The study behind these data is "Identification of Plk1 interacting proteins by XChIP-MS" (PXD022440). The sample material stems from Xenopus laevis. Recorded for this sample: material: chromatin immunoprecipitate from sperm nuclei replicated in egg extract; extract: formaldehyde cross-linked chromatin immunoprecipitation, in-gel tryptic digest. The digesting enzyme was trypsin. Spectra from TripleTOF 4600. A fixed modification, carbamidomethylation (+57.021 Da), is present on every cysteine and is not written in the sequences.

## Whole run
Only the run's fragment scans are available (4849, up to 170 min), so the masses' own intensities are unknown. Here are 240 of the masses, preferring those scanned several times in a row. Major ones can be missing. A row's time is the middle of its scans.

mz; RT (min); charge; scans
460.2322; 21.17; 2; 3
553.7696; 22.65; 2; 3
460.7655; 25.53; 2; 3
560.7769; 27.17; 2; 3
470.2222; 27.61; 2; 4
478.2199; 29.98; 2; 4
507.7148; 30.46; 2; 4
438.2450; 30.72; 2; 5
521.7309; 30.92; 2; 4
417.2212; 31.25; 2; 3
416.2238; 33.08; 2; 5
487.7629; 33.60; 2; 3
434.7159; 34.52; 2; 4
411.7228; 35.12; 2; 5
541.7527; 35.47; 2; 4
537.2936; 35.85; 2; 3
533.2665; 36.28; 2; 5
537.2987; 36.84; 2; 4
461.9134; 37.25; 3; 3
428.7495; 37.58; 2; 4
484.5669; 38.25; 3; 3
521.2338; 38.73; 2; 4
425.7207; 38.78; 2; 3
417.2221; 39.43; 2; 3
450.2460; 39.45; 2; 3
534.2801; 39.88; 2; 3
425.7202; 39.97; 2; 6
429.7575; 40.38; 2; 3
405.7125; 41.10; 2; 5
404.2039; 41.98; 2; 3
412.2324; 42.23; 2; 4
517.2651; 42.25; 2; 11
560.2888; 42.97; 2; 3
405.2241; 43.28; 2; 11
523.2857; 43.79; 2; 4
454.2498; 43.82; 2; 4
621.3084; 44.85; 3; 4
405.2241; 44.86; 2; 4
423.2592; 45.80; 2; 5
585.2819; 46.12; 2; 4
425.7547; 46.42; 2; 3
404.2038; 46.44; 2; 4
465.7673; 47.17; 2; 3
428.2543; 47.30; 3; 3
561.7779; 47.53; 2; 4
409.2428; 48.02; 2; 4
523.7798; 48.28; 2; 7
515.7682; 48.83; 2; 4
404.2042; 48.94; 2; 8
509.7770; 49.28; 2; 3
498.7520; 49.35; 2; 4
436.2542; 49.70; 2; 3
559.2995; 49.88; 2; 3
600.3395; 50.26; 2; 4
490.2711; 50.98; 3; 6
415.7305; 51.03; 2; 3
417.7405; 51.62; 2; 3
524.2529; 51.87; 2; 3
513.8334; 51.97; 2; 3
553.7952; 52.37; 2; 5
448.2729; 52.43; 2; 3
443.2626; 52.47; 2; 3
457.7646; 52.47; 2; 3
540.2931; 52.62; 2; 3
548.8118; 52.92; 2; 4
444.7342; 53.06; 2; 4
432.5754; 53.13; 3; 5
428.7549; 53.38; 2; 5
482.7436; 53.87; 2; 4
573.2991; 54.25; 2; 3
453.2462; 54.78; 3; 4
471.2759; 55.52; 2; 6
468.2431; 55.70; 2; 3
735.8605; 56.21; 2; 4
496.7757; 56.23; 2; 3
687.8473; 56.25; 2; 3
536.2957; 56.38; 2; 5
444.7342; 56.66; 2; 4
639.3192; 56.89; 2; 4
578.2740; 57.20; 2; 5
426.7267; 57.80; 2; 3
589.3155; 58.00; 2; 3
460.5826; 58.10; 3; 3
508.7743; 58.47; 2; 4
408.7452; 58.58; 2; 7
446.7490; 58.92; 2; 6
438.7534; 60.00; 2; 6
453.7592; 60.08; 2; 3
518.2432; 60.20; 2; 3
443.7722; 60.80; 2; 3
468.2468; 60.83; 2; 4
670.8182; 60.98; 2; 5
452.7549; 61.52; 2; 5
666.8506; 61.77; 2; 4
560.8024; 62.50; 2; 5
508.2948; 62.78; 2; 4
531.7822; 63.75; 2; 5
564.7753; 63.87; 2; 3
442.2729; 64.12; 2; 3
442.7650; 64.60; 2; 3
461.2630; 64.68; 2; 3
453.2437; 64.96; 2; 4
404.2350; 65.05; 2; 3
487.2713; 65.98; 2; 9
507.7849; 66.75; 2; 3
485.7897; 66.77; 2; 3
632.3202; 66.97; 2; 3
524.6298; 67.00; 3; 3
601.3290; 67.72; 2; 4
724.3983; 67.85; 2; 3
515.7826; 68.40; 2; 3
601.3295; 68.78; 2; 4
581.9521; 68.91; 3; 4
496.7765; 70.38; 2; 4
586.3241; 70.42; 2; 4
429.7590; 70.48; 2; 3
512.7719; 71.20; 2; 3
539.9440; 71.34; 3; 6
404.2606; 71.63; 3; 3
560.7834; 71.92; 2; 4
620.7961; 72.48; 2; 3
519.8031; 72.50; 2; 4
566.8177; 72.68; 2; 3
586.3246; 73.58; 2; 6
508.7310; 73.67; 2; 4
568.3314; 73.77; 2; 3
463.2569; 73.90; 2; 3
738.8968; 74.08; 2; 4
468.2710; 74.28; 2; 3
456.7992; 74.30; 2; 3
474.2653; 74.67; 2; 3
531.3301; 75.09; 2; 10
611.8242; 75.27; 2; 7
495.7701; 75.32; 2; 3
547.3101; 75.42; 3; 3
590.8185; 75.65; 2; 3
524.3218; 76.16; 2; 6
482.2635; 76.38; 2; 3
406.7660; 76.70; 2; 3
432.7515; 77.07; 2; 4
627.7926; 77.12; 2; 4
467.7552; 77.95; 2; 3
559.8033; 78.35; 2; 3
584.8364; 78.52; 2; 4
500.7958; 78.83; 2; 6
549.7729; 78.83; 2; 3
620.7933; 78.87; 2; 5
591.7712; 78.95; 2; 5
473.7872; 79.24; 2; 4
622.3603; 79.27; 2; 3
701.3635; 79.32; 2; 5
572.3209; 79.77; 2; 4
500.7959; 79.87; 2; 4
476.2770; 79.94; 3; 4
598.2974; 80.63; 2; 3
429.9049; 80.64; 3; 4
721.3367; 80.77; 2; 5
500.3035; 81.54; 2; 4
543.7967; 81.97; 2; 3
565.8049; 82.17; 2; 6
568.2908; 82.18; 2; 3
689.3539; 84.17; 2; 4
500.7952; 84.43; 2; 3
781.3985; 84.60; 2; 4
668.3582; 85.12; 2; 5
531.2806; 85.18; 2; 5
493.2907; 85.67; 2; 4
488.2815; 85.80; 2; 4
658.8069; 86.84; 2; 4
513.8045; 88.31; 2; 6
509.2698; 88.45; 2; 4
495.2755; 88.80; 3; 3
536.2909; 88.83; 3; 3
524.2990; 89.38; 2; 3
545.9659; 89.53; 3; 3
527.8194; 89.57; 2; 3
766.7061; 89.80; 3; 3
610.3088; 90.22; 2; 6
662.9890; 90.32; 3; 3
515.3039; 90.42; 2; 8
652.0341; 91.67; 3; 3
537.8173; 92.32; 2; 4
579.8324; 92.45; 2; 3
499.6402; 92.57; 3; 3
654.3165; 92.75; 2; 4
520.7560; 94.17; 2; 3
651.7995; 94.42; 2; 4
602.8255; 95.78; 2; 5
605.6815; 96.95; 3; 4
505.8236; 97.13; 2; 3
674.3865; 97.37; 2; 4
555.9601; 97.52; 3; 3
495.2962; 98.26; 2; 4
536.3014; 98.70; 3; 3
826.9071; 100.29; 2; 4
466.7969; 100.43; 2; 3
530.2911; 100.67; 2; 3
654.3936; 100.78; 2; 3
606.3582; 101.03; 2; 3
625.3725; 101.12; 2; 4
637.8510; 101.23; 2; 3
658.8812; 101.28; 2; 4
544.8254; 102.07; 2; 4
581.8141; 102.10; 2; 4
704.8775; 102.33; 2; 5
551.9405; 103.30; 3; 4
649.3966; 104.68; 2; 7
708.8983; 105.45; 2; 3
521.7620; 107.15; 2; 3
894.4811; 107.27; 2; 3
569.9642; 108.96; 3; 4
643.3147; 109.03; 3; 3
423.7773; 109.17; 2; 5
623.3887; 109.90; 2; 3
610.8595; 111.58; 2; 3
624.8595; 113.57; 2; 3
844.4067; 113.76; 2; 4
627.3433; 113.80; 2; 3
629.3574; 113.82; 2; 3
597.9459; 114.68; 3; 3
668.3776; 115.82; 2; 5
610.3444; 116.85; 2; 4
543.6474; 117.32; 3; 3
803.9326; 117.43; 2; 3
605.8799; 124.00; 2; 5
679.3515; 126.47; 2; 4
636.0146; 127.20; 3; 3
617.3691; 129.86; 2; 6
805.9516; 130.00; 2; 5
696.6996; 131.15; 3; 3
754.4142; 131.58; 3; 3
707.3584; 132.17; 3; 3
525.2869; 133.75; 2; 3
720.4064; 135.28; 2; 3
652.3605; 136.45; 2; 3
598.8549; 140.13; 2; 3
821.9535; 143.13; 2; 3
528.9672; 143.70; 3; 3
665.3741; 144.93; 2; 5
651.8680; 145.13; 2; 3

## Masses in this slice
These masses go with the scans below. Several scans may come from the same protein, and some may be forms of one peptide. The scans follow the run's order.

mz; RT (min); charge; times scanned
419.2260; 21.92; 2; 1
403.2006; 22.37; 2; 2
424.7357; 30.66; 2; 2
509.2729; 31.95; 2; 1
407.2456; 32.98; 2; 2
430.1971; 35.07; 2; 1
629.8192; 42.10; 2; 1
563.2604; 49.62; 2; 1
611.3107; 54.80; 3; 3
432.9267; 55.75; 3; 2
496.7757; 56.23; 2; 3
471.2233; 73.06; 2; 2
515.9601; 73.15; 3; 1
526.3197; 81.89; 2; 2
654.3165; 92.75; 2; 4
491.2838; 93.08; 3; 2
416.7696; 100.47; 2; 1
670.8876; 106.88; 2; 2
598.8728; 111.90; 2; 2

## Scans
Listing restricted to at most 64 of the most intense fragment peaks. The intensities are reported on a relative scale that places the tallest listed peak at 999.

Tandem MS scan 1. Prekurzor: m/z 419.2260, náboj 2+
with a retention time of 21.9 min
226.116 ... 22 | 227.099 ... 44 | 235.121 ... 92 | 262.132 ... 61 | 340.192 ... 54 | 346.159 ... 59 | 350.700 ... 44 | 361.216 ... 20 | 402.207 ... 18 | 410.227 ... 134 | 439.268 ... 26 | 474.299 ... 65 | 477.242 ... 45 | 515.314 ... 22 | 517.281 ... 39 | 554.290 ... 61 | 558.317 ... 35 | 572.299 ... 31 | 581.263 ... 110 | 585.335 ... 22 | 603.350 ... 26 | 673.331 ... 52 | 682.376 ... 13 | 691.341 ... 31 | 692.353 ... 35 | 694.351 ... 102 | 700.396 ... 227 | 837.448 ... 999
Putative peptide: HPELVDK
Posterior probability: 99%
Assignments: 361.216 [y3 +VDK]; 474.299 [y4 +L]; 603.350 [y5 +E]; 700.396 [y6 +P]; 350.700 [y6^2]; 235.121 [b2 +HP]; 477.242 [b4 +EL]; 691.341 [b6 +VD]; 585.335 [y5-18]; 682.376 [y6-18]; 346.159 [b3-18]; 558.317 [b5-18]; 673.331 [b6-18]; 410.227 [prec-18^2]; 837.448 [prec]; 340.192 [int PEL]; 554.290 [int PELVD]

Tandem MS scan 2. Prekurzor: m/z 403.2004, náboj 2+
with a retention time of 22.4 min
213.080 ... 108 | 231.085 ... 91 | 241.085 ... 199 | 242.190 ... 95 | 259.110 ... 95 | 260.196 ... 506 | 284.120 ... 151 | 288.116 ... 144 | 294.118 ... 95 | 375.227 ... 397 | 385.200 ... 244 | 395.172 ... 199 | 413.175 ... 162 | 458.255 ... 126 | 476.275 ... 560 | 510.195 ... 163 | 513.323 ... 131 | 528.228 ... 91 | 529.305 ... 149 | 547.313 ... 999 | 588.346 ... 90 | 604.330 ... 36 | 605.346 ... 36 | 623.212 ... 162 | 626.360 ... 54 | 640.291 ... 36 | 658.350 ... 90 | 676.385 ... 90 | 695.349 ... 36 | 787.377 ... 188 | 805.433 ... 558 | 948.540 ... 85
Putative peptide: EEATDLK
Posterior probability: 98%
Assignments: 260.196 [y2 +LK]; 375.227 [y3 +D]; 476.275 [y4 +T]; 547.313 [y5 +A]; 458.255 [y4-18]; 529.305 [y5-18]; 658.350 [y6-18]; 241.085 [b2-18]; 413.175 [b4-18]

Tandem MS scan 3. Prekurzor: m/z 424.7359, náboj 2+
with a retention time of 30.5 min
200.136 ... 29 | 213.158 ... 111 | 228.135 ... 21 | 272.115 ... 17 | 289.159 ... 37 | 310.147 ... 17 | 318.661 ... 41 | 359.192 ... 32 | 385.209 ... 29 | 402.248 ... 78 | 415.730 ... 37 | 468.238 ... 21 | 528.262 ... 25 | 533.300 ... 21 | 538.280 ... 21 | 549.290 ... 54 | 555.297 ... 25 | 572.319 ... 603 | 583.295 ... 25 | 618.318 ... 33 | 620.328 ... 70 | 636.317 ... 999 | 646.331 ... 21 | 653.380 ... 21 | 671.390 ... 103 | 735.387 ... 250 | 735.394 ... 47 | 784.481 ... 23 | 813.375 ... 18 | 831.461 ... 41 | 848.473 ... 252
Putative peptide: IVSM[+15.9949]LNR
Posterior probability: 99%
Assignments: 289.159 [y2 +NR]; 402.248 [y3 +L]; 549.290 [y4 +M[+15.9949]]; 636.317 [y5 +S]; 318.661 [y5^2]; 735.387 [y6 +V]; 213.158 [b2 +IV]; 572.319 [y5-64]; 310.147 [y5-17^2]; 671.390 [y6-64]; 359.192 [y6-18^2]; 415.730 [prec-18^2]; 848.473 [prec]; 228.135 [int LN]

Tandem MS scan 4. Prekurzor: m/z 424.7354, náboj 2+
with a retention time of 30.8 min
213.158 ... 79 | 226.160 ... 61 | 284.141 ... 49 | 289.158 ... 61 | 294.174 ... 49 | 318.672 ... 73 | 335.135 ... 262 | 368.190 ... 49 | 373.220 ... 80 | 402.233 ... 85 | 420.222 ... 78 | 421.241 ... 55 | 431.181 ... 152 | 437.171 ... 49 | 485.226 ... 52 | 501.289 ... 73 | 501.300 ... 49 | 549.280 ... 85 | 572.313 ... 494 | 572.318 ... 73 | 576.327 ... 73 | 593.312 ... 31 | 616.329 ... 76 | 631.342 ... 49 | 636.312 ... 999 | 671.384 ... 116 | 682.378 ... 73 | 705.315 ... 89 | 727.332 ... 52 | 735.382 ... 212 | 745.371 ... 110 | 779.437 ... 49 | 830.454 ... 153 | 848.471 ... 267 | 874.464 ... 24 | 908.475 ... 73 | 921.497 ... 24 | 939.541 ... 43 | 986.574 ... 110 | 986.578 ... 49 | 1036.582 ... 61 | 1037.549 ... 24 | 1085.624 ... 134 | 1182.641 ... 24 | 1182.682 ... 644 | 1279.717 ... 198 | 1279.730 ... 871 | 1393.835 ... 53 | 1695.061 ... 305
The same precursor as scan 3 and at about the same time. Recurring here: scan 3's b2, y2, y4, y5 and y6.
Putative peptide: IVSM[+15.9949]LNR
Posterior probability: 95%
Assignments: 289.158 [y2 +NR]; 549.280 [y4 +M[+15.9949]L]; 636.312 [y5 +S]; 735.382 [y6 +V]; 368.190 [y6^2]; 213.158 [b2 +IV]; 572.313 [y5-64]; 671.384 [y6-64]

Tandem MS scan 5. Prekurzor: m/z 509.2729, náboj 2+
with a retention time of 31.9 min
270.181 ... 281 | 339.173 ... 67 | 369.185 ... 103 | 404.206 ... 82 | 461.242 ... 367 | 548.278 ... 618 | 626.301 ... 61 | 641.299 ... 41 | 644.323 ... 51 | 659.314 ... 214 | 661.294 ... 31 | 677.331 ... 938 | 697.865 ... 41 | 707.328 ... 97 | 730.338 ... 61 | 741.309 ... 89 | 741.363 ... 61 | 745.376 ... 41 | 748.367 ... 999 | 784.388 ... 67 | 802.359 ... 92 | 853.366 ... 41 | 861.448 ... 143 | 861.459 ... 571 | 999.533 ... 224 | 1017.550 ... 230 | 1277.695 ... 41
Putative peptide: GVLAESGTGAR
Posterior probability: 99%
Assignments: 461.242 [y5]; 548.278 [y6 +S]; 677.331 [y7 +E]; 748.367 [y8 +A]; 861.448 [y9 +L]; 270.181 [b3 +GVL]; 659.314 [y7-18]; 730.338 [y8-18]

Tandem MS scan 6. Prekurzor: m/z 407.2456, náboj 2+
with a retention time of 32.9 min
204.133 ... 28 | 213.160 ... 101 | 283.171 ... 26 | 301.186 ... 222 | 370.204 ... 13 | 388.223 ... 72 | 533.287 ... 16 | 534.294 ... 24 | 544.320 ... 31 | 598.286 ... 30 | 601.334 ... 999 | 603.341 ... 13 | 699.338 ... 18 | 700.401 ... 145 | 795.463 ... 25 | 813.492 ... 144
Putative peptide: LVGGVSPGK
Posterior probability: 99%
Assignments: 204.133 [y2 +GK]; 301.186 [y3 +P]; 388.223 [y4 +S]; 544.320 [y6 +GV]; 601.334 [y7 +G]; 700.401 [y8 +V]; 213.160 [b2 +LV]; 370.204 [y4-18]

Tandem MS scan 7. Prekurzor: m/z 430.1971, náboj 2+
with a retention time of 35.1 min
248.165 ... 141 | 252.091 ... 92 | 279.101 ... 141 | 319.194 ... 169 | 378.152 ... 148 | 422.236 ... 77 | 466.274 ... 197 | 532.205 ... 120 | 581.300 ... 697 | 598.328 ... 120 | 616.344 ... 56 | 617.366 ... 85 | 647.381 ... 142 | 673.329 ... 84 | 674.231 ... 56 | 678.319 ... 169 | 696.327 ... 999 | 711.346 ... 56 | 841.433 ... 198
Putative peptide: YDDFATK
Posterior probability: 99%
Assignments: 248.165 [y2 +TK]; 319.194 [y3 +A]; 466.274 [y4 +F]; 581.300 [y5 +D]; 696.327 [y6 +D]; 279.101 [b2 +YD]; 678.319 [y6-18]

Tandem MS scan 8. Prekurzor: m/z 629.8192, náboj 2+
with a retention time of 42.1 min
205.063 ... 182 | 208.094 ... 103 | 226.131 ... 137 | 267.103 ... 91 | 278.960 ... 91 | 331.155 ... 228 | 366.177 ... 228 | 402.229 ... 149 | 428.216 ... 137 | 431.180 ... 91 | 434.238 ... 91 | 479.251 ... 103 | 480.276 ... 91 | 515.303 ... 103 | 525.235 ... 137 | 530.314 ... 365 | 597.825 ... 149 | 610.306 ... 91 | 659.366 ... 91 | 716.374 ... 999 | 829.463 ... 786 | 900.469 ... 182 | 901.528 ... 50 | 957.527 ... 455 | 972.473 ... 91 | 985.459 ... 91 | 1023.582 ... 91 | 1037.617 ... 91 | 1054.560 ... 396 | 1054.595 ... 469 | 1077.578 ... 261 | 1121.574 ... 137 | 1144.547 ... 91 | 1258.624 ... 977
Putative peptide: M[+15.9949]GPGALGEQQVR
Posterior probability: 99%
Assignments: 530.314 [y4]; 659.366 [y5 +E]; 716.374 [y6 +G]; 829.463 [y7 +L]; 957.527 [y9 +GA]; 479.251 [y9^2]; 1054.560 [y10 +P]; 205.063 [b2 +M[+15.9949]G]; 985.459 [b10]; 597.825 [prec-64^2]; 428.216 [int LGEQ]

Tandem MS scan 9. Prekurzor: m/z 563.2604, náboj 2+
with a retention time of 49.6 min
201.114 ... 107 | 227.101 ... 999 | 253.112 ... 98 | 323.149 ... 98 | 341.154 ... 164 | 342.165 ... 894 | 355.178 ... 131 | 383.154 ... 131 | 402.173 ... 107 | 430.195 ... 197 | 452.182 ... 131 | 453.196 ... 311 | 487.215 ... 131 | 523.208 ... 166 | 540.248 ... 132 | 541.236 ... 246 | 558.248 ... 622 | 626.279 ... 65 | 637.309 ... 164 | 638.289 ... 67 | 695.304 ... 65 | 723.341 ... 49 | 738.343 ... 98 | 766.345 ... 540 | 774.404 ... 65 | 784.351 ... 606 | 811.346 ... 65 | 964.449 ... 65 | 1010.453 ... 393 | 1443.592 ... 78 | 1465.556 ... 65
Putative peptide: QAAESAPEPEP
Posterior probability: 90%
Assignments: 342.165 [y3 +PEP]; 487.215 [b5]; 558.248 [b6 +A]; 784.351 [b8 +PE]; 1010.453 [b10 +PE]; 227.101 [y2-18]; 453.196 [y4-18]; 383.154 [b4-17]; 540.248 [b6-18]; 541.236 [b6-17]; 638.289 [b7-17]; 766.345 [b8-18]

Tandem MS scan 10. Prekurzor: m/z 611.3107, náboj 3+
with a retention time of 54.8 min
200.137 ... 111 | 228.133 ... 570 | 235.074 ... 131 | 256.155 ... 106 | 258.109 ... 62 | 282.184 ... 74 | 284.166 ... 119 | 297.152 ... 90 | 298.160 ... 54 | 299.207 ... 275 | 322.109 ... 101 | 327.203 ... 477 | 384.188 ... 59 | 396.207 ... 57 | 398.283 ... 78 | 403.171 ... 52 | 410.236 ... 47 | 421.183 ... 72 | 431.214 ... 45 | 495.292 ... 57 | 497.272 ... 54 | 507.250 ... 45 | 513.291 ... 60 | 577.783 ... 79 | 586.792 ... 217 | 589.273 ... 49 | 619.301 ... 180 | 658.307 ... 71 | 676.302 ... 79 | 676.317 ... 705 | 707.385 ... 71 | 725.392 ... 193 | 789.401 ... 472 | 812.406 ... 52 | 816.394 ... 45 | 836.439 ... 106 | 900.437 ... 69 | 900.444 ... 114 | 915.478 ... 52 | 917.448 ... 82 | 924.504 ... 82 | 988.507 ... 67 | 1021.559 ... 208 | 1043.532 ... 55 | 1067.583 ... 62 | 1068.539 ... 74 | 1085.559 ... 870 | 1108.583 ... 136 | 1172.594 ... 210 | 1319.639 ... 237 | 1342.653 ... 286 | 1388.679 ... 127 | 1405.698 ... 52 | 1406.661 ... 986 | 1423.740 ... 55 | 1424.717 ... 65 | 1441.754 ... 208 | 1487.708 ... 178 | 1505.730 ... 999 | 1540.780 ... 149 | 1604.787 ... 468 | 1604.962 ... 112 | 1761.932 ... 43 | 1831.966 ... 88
Putative peptide: AGVVVSM[+15.9949]SPAQLGSTM[+15.9949]HK
Posterior probability: 99%
Assignments: 284.166 [y2 +HK]; 431.214 [y3 +M[+15.9949]]; 619.301 [y5 +ST]; 676.302 [y6 +G]; 789.401 [y7 +L]; 917.448 [y8 +Q]; 988.507 [y9 +A]; 1085.559 [y10 +P]; 1172.594 [y11 +S]; 586.792 [y11^2]; 1319.639 [y12 +M[+15.9949]]; 1406.661 [y13 +S]; 1505.730 [y14 +V]; 1604.787 [y15 +V]; 228.133 [b3 +AGV]; 327.203 [b4 +V]; 915.478 [b10]; 1043.532 [b11 +Q]; 658.307 [y6-18]; 900.437 [y8-17]; 924.504 [y9-64]; 1021.559 [y10-64]; 1068.539 [y10-17]; 1108.583 [y11-64]; 577.783 [y11-18^2]; 1342.653 [y13-64]; 1487.708 [y14-18]; 495.292 [b6-18]; 200.137 [a3]; 322.109 [int SM[+15.9949]S]; 403.171 [int M[+15.9949]SPA]; 421.183 [int VSM[+15.9949]S]

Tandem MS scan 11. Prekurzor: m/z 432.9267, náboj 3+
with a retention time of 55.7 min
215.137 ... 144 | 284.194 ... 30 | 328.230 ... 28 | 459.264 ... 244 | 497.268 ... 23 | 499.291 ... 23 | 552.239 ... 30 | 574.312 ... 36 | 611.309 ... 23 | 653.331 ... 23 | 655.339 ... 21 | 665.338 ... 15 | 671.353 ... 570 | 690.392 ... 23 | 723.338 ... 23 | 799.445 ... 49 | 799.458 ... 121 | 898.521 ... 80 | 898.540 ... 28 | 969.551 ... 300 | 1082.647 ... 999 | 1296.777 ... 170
Putative peptide: TLIAVKPDGVQR
Posterior probability: 99%
Assignments: 459.264 [y4]; 671.353 [y6 +PD]; 799.445 [y7 +K]; 898.521 [y8 +V]; 969.551 [y9 +A]; 1082.647 [y10 +I]; 215.137 [b2 +TL]; 653.331 [y6-18]

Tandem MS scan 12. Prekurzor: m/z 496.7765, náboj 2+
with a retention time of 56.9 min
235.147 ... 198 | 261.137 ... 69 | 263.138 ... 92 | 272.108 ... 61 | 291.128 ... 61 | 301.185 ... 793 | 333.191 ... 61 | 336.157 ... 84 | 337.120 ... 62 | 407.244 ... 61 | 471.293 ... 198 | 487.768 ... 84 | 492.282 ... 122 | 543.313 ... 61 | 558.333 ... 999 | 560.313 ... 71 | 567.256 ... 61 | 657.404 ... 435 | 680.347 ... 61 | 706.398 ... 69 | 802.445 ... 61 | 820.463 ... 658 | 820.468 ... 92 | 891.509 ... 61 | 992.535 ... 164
Putative peptide: TAYVSGLPGK
Posterior probability: 99%
Assignments: 301.185 [y3 +PGK]; 471.293 [y5 +GL]; 558.333 [y6 +S]; 657.404 [y7 +V]; 820.463 [y8 +Y]; 891.509 [y9 +A]; 336.157 [b3 +TAY]; 802.445 [y8-18]; 487.768 [prec-18^2]

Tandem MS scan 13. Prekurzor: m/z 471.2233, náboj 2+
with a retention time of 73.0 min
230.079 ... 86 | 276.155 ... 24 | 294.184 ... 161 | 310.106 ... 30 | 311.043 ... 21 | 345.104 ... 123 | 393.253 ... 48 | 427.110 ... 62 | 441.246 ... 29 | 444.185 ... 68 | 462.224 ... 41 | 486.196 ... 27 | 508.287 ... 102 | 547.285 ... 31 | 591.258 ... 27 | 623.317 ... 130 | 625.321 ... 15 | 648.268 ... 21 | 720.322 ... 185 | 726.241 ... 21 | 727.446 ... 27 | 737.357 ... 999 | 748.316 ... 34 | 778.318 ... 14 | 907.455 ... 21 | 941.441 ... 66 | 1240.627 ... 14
Putative peptide: GFNDDVFK
Posterior probability: 90%
Assignments: 294.184 [y2 +FK]; 393.253 [y3 +V]; 737.357 [y6 +NDD]; 648.268 [b6]; 720.322 [y6-17]; 778.318 [b7-17]; 462.224 [prec-18^2]; 941.441 [prec]; 230.079 [int ND]; 345.104 [int NDD]

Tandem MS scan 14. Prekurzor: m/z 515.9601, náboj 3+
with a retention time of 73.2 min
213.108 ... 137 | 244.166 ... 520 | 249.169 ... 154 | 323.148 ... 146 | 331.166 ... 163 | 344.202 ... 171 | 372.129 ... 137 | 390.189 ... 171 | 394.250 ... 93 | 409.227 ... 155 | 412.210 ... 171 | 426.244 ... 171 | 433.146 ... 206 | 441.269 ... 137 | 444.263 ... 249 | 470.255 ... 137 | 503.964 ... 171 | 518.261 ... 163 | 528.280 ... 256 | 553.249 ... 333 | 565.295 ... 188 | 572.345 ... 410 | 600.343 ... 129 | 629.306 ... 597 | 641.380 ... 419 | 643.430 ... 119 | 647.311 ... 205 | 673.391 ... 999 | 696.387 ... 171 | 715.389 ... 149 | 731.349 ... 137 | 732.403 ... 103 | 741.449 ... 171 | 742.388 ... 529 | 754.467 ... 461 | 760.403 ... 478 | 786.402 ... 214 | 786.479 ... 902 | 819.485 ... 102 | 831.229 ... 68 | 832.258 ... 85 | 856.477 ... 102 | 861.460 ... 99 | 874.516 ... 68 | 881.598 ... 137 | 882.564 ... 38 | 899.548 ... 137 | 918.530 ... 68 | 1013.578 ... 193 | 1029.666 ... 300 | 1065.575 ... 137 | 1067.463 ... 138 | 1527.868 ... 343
Putative peptide: EKM[+15.9949]ELLLTQTVPK
Posterior probability: 90%
Assignments: 244.166 [y2 +PK]; 572.345 [y5 +QTV]; 673.391 [y6 +T]; 786.479 [y7 +L]; 899.548 [y8 +L]; 647.311 [b5]; 760.403 [b6 +L]; 629.306 [b5-18]; 742.388 [b6-18]; 732.403 [a6]; 331.166 [int TQT]

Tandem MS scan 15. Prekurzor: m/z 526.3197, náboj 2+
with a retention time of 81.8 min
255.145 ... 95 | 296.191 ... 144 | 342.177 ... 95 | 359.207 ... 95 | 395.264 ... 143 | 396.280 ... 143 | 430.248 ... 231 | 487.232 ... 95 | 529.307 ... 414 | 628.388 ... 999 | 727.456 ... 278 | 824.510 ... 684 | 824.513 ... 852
Putative peptide: GGLPVVVASPR
Posterior probability: 99%
Assignments: 359.207 [y3 +SPR]; 430.248 [y4 +A]; 529.307 [y5 +V]; 628.388 [y6 +V]; 727.456 [y7 +V]; 824.510 [y8 +P]; 255.145 [y2-17]; 342.177 [y3-17]

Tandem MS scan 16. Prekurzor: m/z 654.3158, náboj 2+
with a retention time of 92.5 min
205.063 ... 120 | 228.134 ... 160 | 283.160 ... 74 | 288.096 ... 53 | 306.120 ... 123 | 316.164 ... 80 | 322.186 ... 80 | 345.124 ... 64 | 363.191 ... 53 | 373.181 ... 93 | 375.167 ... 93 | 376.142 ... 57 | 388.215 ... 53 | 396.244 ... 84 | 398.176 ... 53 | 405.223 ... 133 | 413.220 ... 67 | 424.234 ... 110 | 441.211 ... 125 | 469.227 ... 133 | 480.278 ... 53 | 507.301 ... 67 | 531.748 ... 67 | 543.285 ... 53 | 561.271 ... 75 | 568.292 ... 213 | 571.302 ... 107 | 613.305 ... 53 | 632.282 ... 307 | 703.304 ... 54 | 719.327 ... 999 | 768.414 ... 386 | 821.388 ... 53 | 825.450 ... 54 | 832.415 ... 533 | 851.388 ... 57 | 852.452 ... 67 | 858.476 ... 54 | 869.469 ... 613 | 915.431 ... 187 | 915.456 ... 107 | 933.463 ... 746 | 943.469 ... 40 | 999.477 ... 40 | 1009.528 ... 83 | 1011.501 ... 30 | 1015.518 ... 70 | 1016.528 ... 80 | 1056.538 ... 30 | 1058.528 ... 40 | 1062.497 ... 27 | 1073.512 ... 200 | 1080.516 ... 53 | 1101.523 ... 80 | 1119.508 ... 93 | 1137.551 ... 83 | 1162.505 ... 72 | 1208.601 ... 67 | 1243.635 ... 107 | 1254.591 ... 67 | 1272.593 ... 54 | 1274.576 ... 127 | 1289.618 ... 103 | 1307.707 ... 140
Putative peptide: GLGM[+15.9949]TLSYM[+15.9949]FR
Posterior probability: 99%
Assignments: 322.186 [y2 +FR]; 469.227 [y3 +M[+15.9949]]; 632.282 [y4 +Y]; 719.327 [y5 +S]; 832.415 [y6 +L]; 933.463 [y7 +T]; 228.134 [b3 +GLG]; 375.167 [b4 +M[+15.9949]]; 405.223 [y3-64]; 568.292 [y4-64]; 915.431 [y7-18]; 531.748 [y8-18^2]; 1073.512 [y9-64]; 1119.508 [y9-18]; 571.302 [b6-18]; 821.388 [b8-18]; 205.063 [int GM[+15.9949]]

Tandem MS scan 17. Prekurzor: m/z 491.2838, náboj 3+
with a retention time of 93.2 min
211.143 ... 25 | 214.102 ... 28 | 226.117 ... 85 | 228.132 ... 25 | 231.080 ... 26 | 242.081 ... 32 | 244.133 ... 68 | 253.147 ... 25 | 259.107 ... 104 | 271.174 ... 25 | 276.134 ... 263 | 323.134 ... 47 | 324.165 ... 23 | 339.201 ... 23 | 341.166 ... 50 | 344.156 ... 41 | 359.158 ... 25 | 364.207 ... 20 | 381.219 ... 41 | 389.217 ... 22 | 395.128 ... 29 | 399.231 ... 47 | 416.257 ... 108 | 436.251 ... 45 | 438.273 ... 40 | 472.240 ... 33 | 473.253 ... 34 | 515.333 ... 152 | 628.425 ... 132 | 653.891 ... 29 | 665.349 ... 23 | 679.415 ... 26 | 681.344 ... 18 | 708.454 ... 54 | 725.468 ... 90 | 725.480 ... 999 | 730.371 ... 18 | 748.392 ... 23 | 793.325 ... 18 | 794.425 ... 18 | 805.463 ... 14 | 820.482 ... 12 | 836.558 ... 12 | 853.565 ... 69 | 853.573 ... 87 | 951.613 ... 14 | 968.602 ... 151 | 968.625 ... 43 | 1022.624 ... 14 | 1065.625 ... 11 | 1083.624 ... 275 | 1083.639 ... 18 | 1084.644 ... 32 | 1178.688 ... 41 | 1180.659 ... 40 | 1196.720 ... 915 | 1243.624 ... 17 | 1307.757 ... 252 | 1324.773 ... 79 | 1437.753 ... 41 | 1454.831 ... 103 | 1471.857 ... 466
Putative peptide: FQIDDKPLVQIR
Posterior probability: 99%
Assignments: 416.257 [y3 +QIR]; 515.333 [y4 +V]; 628.425 [y5 +L]; 725.468 [y6 +P]; 853.565 [y7 +K]; 968.602 [y8 +D]; 1083.624 [y9 +D]; 1196.720 [y10 +I]; 1324.773 [y11 +Q]; 276.134 [b2 +FQ]; 389.217 [b3 +I]; 271.174 [y2-17]; 399.231 [y3-17]; 708.454 [y6-17]; 1065.625 [y9-18]; 1178.688 [y10-18]; 1307.757 [y11-17]; 259.107 [b2-17]; 211.143 [int PL]; 359.158 [int DDK]; 438.273 [int PLVQ]; 472.240 [int IDDK]

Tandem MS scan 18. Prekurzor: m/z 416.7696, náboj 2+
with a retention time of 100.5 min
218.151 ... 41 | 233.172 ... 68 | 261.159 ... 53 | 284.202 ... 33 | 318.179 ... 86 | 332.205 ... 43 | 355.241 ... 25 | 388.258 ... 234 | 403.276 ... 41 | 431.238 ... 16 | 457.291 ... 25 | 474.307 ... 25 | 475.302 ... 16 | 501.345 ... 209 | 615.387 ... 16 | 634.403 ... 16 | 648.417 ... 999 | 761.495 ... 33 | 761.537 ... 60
Putative peptide: ALFLGLAK
Posterior probability: 99%
Assignments: 218.151 [y2 +AK]; 388.258 [y4 +GL]; 501.345 [y5 +L]; 648.417 [y6 +F]; 761.495 [y7 +L]; 332.205 [b3 +ALF]; 615.387 [b6 +LGL]

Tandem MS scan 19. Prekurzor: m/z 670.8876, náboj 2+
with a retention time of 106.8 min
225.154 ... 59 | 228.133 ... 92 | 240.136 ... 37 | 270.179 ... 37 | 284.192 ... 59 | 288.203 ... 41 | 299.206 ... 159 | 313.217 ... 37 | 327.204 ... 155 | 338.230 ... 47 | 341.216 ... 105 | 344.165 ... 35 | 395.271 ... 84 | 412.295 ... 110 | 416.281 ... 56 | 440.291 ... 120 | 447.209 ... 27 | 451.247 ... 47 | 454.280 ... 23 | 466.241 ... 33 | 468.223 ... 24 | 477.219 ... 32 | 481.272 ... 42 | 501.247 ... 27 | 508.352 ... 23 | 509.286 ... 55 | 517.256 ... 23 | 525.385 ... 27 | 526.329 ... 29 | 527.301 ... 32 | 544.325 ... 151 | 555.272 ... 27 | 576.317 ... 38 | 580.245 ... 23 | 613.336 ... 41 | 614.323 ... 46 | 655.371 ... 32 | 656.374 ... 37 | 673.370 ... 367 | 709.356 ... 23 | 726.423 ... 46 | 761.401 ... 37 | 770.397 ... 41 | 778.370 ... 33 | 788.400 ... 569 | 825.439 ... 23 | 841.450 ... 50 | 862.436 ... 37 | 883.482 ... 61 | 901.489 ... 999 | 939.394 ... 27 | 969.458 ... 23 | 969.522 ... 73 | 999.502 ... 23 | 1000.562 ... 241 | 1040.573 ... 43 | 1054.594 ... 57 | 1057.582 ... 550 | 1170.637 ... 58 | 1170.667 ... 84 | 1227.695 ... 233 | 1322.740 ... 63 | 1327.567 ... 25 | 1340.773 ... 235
Putative peptide: IGLGVLDEQQLR
Posterior probability: 99%
Assignments: 288.203 [y2 +LR]; 544.325 [y4 +QQ]; 673.370 [y5 +E]; 788.400 [y6 +D]; 901.489 [y7 +L]; 451.247 [y7^2]; 1000.562 [y8 +V]; 1057.582 [y9 +G]; 1170.637 [y10 +L]; 1227.695 [y11 +G]; 284.192 [b3 +IGL]; 341.216 [b4 +G]; 440.291 [b5 +V]; 527.301 [y4-17]; 655.371 [y5-18]; 770.397 [y6-18]; 883.482 [y7-18]; 412.295 [a5]; 1340.773 [prec]; 327.204 [int GLGV]

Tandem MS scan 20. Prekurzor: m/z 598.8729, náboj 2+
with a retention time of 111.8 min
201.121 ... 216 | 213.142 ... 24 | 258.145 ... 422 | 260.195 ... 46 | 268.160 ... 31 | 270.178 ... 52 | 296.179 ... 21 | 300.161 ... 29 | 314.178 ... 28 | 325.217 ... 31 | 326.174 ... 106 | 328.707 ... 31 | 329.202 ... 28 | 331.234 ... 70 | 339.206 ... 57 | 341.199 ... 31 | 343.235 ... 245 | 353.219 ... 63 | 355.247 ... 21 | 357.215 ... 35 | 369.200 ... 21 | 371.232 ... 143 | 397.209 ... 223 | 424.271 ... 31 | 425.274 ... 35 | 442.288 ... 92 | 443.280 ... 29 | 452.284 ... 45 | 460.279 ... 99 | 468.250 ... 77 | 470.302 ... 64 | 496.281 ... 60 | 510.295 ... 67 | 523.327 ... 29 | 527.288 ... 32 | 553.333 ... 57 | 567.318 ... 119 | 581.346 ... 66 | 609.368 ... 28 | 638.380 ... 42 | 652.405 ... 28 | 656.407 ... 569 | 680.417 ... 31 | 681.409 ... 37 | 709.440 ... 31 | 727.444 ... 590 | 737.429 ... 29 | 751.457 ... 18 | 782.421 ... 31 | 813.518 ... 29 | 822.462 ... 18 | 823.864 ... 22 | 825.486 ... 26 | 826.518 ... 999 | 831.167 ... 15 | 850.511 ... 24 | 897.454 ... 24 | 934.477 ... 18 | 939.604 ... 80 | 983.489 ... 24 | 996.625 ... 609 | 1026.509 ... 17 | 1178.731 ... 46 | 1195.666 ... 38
Putative peptide: SLGIVAPVEALK
Posterior probability: 99%
Assignments: 260.195 [y2 +LK]; 331.234 [y3 +A]; 460.279 [y4 +E]; 656.407 [y6 +PV]; 328.707 [y6^2]; 727.444 [y7 +A]; 826.518 [y8 +V]; 939.604 [y9 +I]; 996.625 [y10 +G]; 201.121 [b2 +SL]; 258.145 [b3 +G]; 371.232 [b4 +I]; 470.302 [b5 +V]; 638.380 [b7 +AP]; 709.440 [y7-18]; 353.219 [b4-18]; 452.284 [b5-18]; 523.327 [b6-18]; 343.235 [a4]; 326.174 [int PVE]; 397.209 [int APVE]; 510.295 [int PVEAL]

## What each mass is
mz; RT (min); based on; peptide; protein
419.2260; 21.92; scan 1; HPELVDK; a variant or close relative of rps10
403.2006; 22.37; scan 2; EEATDLK; ndufs8.L
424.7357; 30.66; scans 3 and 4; IVSM[+15.9949]LNR; 28S ribosomal protein S30, mitochondrial (A0A974I1S4)
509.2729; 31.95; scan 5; GVLAESGTGAR; mrps5.L
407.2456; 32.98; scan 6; LVGGVSPGK; suclg1.S
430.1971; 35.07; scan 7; YDDFATK; elk4.S
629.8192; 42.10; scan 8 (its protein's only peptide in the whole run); M[+15.9949]GPGALGEQQVR; Mitochondrial ribosomal protein S30 (A0A974E3X8) (rests on one peptide)
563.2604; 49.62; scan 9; QAAESAPEPEP; a variant or close relative of mrpl9.S
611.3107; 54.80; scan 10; AGVVVSM[+15.9949]SPAQLGSTM[+15.9949]HK; suclg1.S
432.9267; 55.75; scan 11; TLIAVKPDGVQR; Nucleoside diphosphate kinase, mitochondrial (A0A974C0T0)
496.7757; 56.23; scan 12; TAYVSGLPGK; 28S ribosomal protein S30, mitochondrial (A0A974I1S4)
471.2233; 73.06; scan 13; GFNDDVFK; 28S ribosomal protein S30, mitochondrial (A0A974I1S4)
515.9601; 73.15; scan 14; EKM[+15.9949]ELLLTQTVPK; mrpl9.S
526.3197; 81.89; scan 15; GGLPVVVASPR; mrps5.L
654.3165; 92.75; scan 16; GLGM[+15.9949]TLSYM[+15.9949]FR; ndufs8.L
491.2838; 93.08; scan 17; FQIDDKPLVQIR; 28S ribosomal protein S30, mitochondrial (A0A974I1S4)
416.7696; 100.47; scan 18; ALFLGLAK; mrps5.L
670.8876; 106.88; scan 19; IGLGVLDEQQLR; 28S ribosomal protein S30, mitochondrial (A0A974I1S4)
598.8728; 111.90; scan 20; SLGIVAPVEALK; mrpl9.S

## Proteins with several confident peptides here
- Scans 2 and 16: 2 peptides of NADH dehydrogenase [ubiquinone] iron-sulfur protein 8, mitochondrial (ndufs8.L, Q66KT2). These scans cover residues 40-46 and 64-74 of its 207 residues.
- Scans 3, 4, 12, 13, 17 and 19: 5 peptides of 28S ribosomal protein S30, mitochondrial (XELAEV_18010981mg, A0A974I1S4). These scans cover residues 30-36, 128-149, 239-250 and 420-427 of its 438 residues.
- Scans 5, 15 and 18: 3 peptides of Small ribosomal subunit protein uS5m (mrps5.L, A0A1L8G7F0). These scans cover residues 71-81, 318-325 and 348-358 of its 400 residues.
- Scans 6 and 10: 2 peptides of Succinate--CoA ligase [ADP/GDP-forming] subunit alpha, mitochondrial (suclg1.S, A0A1L8HKM0). These scans cover residues 61-69 and 300-317 of its 325 residues.
- Scans 9, 14 and 20: 3 peptides of Large ribosomal subunit protein bL9m (mrpl9.S, Q5U4L3) or of its close relatives.